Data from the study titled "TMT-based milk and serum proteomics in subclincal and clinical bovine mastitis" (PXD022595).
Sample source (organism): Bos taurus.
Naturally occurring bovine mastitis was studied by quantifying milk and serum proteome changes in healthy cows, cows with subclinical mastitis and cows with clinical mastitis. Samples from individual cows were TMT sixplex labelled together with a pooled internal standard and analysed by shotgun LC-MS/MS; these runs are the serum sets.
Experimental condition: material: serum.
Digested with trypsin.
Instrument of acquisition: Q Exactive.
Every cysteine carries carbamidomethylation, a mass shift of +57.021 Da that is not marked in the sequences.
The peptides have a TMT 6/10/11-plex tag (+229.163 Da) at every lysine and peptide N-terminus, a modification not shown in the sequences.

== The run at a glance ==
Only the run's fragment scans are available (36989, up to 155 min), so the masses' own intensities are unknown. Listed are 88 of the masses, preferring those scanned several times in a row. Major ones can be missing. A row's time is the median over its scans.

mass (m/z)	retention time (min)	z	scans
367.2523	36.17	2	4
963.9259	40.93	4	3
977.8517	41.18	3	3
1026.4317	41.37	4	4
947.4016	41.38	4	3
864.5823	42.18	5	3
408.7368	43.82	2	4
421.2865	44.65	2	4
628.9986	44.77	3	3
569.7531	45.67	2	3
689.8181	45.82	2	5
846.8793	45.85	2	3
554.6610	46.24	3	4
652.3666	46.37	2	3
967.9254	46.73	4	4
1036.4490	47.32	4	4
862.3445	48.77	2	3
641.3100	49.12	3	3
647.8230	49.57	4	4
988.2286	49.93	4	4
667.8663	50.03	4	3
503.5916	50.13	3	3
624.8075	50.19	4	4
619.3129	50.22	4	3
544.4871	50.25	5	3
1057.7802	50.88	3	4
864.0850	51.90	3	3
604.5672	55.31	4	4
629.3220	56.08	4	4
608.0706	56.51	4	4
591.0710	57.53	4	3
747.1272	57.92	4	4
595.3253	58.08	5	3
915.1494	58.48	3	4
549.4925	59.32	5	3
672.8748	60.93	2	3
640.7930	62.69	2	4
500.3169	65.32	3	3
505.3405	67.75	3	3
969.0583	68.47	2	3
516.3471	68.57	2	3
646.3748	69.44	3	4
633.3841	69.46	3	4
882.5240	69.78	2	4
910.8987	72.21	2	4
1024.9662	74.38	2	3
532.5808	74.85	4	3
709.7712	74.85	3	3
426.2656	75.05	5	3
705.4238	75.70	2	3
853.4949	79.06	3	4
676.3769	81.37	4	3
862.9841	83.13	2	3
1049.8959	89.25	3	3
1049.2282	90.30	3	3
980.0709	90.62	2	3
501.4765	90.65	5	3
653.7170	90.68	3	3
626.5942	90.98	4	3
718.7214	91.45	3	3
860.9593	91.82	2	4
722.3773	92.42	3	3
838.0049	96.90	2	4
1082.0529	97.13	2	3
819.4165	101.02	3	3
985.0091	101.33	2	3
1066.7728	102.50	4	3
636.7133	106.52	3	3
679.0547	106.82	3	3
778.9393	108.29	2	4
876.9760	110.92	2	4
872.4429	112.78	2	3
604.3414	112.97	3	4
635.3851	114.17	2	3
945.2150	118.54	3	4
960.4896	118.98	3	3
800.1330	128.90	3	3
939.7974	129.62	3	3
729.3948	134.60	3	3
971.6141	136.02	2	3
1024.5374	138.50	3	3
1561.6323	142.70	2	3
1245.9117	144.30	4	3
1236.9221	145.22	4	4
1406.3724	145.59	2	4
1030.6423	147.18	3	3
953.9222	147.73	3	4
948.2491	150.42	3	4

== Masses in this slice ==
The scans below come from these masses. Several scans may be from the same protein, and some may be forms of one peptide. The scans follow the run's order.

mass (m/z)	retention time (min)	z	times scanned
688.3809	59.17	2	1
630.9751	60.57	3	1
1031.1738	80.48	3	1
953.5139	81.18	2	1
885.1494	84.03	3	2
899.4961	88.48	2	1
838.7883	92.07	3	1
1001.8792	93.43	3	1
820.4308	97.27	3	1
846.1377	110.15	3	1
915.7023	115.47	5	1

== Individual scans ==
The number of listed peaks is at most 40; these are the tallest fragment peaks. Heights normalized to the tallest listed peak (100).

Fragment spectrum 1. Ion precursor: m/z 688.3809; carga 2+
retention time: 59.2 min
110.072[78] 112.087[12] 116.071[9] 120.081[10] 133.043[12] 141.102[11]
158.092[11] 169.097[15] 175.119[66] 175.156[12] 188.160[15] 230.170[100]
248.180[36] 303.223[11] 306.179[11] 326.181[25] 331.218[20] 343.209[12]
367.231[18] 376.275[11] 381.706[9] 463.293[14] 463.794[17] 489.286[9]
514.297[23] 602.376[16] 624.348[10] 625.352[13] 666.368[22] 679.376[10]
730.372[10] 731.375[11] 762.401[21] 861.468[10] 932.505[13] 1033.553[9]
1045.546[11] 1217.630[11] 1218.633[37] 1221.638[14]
Shortlist:
1. TTGLCVATPAR - 0.99
Fragment annotation: 112.087 imm. R-NH3 | 133.043 imm. C(cam) | 158.092 y1-NH3 | 175.119 y1 | 230.170 whole tag | 303.223 a1 | 326.181 y3-NH3 | 331.218 b1 | 343.209 y3 | 489.286 b3 | 602.376 b4 | 679.376 precursor-H2O++ | 762.401 b5 | 861.468 b6 | 932.505 b7 | 1033.553 b8 | 1045.546 y10

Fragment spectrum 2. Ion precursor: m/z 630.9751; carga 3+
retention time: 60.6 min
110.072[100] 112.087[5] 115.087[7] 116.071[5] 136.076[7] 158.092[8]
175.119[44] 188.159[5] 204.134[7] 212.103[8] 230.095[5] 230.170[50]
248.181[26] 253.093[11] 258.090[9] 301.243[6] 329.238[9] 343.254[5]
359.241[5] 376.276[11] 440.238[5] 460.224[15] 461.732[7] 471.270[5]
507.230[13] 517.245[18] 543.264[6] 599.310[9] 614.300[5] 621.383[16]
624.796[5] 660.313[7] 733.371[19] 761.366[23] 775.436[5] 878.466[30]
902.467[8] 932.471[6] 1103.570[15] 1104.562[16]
Shortlist:
1. DDGPFHDPCPVIHR - 0.99
Fragment annotation: 110.072 imm. H | 112.087 imm. R-NH3 | 158.092 y1-NH3 | 175.119 y1 | 230.095 internal PC-CO | 230.170 whole tag | 253.093 internal HD | 258.090 internal PC | 460.224 b2 | 507.230 b7++ | 517.245 b3 | 614.300 b4 | 621.383 y5 | 733.371 a5 | 761.366 b5 | 878.466 y7

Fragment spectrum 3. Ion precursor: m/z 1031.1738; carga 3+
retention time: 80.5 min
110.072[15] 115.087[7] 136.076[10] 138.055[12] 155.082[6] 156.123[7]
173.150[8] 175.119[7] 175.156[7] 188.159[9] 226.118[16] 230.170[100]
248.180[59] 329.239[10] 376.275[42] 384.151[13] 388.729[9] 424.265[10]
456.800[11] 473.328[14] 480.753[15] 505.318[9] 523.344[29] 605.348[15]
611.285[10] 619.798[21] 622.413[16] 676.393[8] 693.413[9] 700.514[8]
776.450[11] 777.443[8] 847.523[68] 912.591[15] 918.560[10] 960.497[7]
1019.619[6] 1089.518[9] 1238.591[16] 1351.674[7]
Shortlist:
1. VFEAM[Oxidation]NSYDLGCGPGGGDTAPQVFK - 0.85
Fragment annotation: 136.076 imm. Y | 230.170 whole tag | 329.239 b1 | 376.275 y1 | 384.151 internal PGGGD | 424.265 y5++ | 523.344 y2 | 605.348 b3 | 622.413 y3 | 676.393 b4 | 847.523 y5 | 918.560 y6 | 960.497 b7-CH4SO | 1238.591 b9-CH4SO | 1351.674 b10-CH4SO

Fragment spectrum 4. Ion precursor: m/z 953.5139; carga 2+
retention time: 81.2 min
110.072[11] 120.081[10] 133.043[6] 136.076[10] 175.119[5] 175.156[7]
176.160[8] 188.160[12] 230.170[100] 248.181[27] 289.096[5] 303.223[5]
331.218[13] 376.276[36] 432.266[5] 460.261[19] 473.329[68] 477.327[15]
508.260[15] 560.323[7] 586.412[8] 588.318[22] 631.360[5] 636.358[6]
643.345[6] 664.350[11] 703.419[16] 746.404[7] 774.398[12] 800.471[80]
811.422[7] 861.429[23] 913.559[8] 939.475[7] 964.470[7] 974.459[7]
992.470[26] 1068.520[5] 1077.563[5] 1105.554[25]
Shortlist:
1. TEQWSMLPPETK as its M+1 isotope - 0.99
Fragment annotation: 230.170 whole tag | 303.223 a1 | 331.218 b1 | 376.276 y1 | 432.266 a2 | 460.261 b2 | 477.327 y2 | 560.323 a3 | 588.318 b3 | 703.419 y4 | 746.404 a4 | 774.398 b4 | 800.471 y5 | 861.429 b5 | 913.559 y6 | 964.470 a6 | 974.459 b6-H2O | 992.470 b6 | 1077.563 a7 | 1105.554 b7

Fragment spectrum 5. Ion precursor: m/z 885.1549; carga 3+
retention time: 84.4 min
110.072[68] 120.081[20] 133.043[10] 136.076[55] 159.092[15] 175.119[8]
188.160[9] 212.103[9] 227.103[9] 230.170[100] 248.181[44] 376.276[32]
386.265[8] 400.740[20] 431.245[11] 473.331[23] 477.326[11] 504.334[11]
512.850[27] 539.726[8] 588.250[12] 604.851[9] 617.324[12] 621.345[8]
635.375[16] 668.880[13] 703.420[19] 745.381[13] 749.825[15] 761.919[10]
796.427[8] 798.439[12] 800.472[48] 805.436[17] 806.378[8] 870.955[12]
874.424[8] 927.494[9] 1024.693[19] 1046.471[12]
Shortlist:
1. YLDKTEQWSMLPPETK - 0.99
Fragment annotation: 136.076 imm. Y | 159.092 imm. W | 230.170 whole tag | 376.276 y1 | 400.740 y5++ | 477.326 y2 | 604.851 b6++ | 621.345 b3 | 668.880 b7++ | 703.420 y4 | 761.919 b8++ | 796.427 b9-H2O++ | 800.472 y5 | 805.436 b9++ | 870.955 b10++ | 927.494 b11++

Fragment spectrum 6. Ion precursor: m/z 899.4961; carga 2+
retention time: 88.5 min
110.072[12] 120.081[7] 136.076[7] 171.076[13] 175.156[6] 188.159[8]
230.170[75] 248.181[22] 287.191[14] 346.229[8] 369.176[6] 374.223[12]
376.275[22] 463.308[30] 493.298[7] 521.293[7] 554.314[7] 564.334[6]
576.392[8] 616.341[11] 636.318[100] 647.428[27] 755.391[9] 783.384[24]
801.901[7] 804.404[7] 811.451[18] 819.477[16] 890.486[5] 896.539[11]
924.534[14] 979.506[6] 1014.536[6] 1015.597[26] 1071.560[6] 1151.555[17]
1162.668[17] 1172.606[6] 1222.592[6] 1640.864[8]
Shortlist:
1. GSFDFPVGDAISK - 0.99
Fragment annotation: 120.081 imm. F | 230.170 whole tag | 287.191 b1 | 346.229 a2 | 369.176 internal PVGD | 374.223 b2 | 376.275 y1 | 463.308 y2 | 493.298 a3 | 521.293 b3 | 576.392 y3 | 636.318 b4 | 647.428 y4 | 755.391 a5 | 783.384 b5 | 819.477 y6 | 890.486 precursor-H2O++ | 979.506 b7 | 1015.597 y8 | 1151.555 b9 | 1162.668 y9 | 1222.592 b10

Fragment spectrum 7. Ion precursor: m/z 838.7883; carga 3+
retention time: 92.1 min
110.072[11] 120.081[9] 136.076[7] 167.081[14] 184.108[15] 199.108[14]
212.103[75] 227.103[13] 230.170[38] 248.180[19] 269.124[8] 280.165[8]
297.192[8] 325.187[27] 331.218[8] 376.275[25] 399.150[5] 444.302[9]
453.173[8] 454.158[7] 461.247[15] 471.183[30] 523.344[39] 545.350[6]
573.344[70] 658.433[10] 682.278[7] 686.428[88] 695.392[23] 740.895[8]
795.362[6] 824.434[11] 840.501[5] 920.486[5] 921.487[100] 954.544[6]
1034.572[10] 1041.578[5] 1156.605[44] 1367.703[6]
Shortlist:
1. TLEIPGNSDPNIIPEGDFK - 0.99
Fragment annotation: 120.081 imm. F | 184.108 internal PN-CO | 199.108 internal PE-CO | 212.103 internal PN | 227.103 internal PE | 230.170 whole tag | 269.124 internal PGN | 325.187 internal PNI | 331.218 b1 | 376.275 y1 | 399.150 internal PEGD | 444.302 b2 | 461.247 y6++ | 471.183 internal PGNSD | 523.344 y2 | 545.350 a3 | 573.344 b3 | 658.433 a4 | 686.428 b4 | 695.392 y4 | 824.434 y5 | 840.501 b6 | 921.487 y6 | 954.544 b7 | 1034.572 y7 | 1041.578 b8 | 1156.605 b9 | 1367.703 b11

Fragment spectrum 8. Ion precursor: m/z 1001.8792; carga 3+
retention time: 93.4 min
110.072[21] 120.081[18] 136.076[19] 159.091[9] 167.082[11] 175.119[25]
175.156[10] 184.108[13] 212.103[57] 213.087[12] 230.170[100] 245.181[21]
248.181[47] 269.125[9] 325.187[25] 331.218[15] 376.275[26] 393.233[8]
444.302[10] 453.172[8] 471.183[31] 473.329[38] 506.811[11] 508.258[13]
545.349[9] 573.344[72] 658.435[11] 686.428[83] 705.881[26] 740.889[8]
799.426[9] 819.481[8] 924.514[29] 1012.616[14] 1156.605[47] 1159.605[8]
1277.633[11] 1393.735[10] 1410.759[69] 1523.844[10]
Compared with scan 7, the neutral mass is about 489.27 Da heavier. Shared peaks include that scan's b1, b2, b3, b4 and b9. Shifted by that mass, divided by the ion's charge: that scan's y2 to 1012.616 (y6 here), y6 to 1410.759 (y10 here), y6++ to 705.881 (y10++ here), y7 to 1523.844 (y11 here).
Shortlist:
1. TLEIPGNSDPNIIPEGDFKSFVR - 0.90
Fragment annotation: 120.081 imm. F | 175.119 y1 | 184.108 internal PN-CO | 212.103 internal PN | 213.087 internal DP | 230.170 whole tag | 269.125 internal PGN | 325.187 internal PNI | 331.218 b1 | 444.302 b2 | 471.183 internal PGNSD | 506.811 y6++ | 545.349 a3 | 573.344 b3 | 658.435 a4 | 686.428 b4 | 705.881 y10++ | 924.514 y14++ | 1012.616 y6 | 1156.605 b9 | 1159.605 y19++ | 1393.735 y10-NH3 | 1410.759 y10 | 1523.844 y11

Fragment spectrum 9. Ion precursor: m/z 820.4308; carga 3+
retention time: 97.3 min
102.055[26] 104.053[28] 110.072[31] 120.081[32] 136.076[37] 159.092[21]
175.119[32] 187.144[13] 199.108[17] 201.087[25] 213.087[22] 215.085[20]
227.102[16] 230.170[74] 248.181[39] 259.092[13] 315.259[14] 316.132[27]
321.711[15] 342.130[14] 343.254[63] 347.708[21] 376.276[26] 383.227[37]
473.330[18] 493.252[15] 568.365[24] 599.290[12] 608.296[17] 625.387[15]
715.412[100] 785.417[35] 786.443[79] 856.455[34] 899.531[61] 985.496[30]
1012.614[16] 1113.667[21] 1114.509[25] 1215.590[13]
Shortlist:
1. LPQGCAEQ[Deamidated]TMTLLAPTLAASR - 0.90
Fragment annotation: 102.055 imm. E | 104.053 imm. M | 175.119 y1 | 199.108 internal PT | 201.087 internal AE | 230.170 whole tag | 259.092 internal EQ[Deamidated] | 315.259 a1 | 343.254 b1 | 383.227 internal LAPT | 568.365 b3 | 625.387 b4 | 715.412 y7 | 785.417 b5 | 786.443 y8 | 856.455 b6 | 899.531 y9 | 985.496 b7 | 1012.614 y10 | 1113.667 y11 | 1215.590 b9

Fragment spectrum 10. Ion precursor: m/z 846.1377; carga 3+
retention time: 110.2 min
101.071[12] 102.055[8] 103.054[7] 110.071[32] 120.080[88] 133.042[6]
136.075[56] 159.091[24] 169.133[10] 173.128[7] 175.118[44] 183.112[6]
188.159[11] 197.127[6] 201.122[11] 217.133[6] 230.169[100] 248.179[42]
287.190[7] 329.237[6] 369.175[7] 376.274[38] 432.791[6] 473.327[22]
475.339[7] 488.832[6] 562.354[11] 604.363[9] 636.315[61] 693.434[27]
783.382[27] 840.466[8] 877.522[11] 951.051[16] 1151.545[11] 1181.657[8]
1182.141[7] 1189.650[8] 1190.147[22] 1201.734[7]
Compared with scan 6, this peptide measures about 738.41 Da heavier. Recurring here: that scan's b1, b4, b5 and b9. Shifted by that mass: that scan's y2 to 1201.734 (y8 here).
Shortlist:
1. GSFDFPVGDAISKILQVER - 0.90
Fragment annotation: 101.071 imm. Q | 102.055 imm. E | 120.080 imm. F | 175.118 y1 | 230.169 whole tag | 287.190 b1 | 369.175 internal PVGD | 636.315 b4 | 693.434 y10++ | 783.382 b5 | 840.466 precursor-NH3+++ | 877.522 y14++ | 951.051 y15++ | 1151.545 b9 | 1181.657 b18++ | 1201.734 y8

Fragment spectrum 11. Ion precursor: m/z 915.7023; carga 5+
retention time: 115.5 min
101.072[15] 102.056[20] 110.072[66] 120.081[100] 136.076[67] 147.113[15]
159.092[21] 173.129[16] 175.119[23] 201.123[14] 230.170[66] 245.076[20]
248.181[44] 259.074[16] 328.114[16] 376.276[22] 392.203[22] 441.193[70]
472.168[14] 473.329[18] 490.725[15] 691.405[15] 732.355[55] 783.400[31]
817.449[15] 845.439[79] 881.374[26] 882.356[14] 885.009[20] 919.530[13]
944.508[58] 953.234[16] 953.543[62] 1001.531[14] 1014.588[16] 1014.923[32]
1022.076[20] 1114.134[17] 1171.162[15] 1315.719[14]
Shortlist:
1. EMQGGLVGSDETVALTAFVVIALHHGLAVLPDKNSEQLR as its M+1 isotope - 0.90
Fragment annotation: 101.072 imm. Q | 102.056 imm. E | 110.072 imm. H | 120.081 imm. F | 173.129 internal TV-CO | 175.119 y1 | 201.123 internal TV | 230.170 whole tag | 245.076 internal DE | 732.355 b5 | 817.449 a6 | 845.439 b6 | 885.009 y14++ | 919.530 y23+++ | 944.508 b7 | 953.543 y15++ | 1001.531 b8 | 1014.588 y26+++ | 1014.923 y26+++ M+1 | 1022.076 y16++ | 1114.134 y18++ | 1315.719 y9

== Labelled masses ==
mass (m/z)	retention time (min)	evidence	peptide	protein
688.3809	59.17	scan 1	TTGLCVATPAR	C4
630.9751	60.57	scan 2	DDGPFHDPCPVIHR	C4
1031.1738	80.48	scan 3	VFEAM[Oxidation]NSYDLGCGPGGGDTAPQVFK	C4
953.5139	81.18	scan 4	TEQWSMLPPETK as its M+1 isotope	C4
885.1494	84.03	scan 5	YLDKTEQWSMLPPETK	C4
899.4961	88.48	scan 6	GSFDFPVGDAISK	C4
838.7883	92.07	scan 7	TLEIPGNSDPNIIPEGDFK	C4
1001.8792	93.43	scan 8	TLEIPGNSDPNIIPEGDFKSFVR	C4
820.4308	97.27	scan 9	LPQGCAEQ[Deamidated]TMTLLAPTLAASR	C4
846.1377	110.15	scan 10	GSFDFPVGDAISKILQVER	C4
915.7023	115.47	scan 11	EMQGGLVGSDETVALTAFVVIALHHGLAVLPDKNSEQLR as its M+1 isotope	C4

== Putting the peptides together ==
- Scans 1, 2, 3, 4, 5, 6, 7, 8, 9, 10 and 11: 11 peptides of Complement C4 (C4, P01030). These scans cover residues 622-646, 814-824, 915-933, 955-977, 1004-1040 and 1111-1163 of its 1741 residues.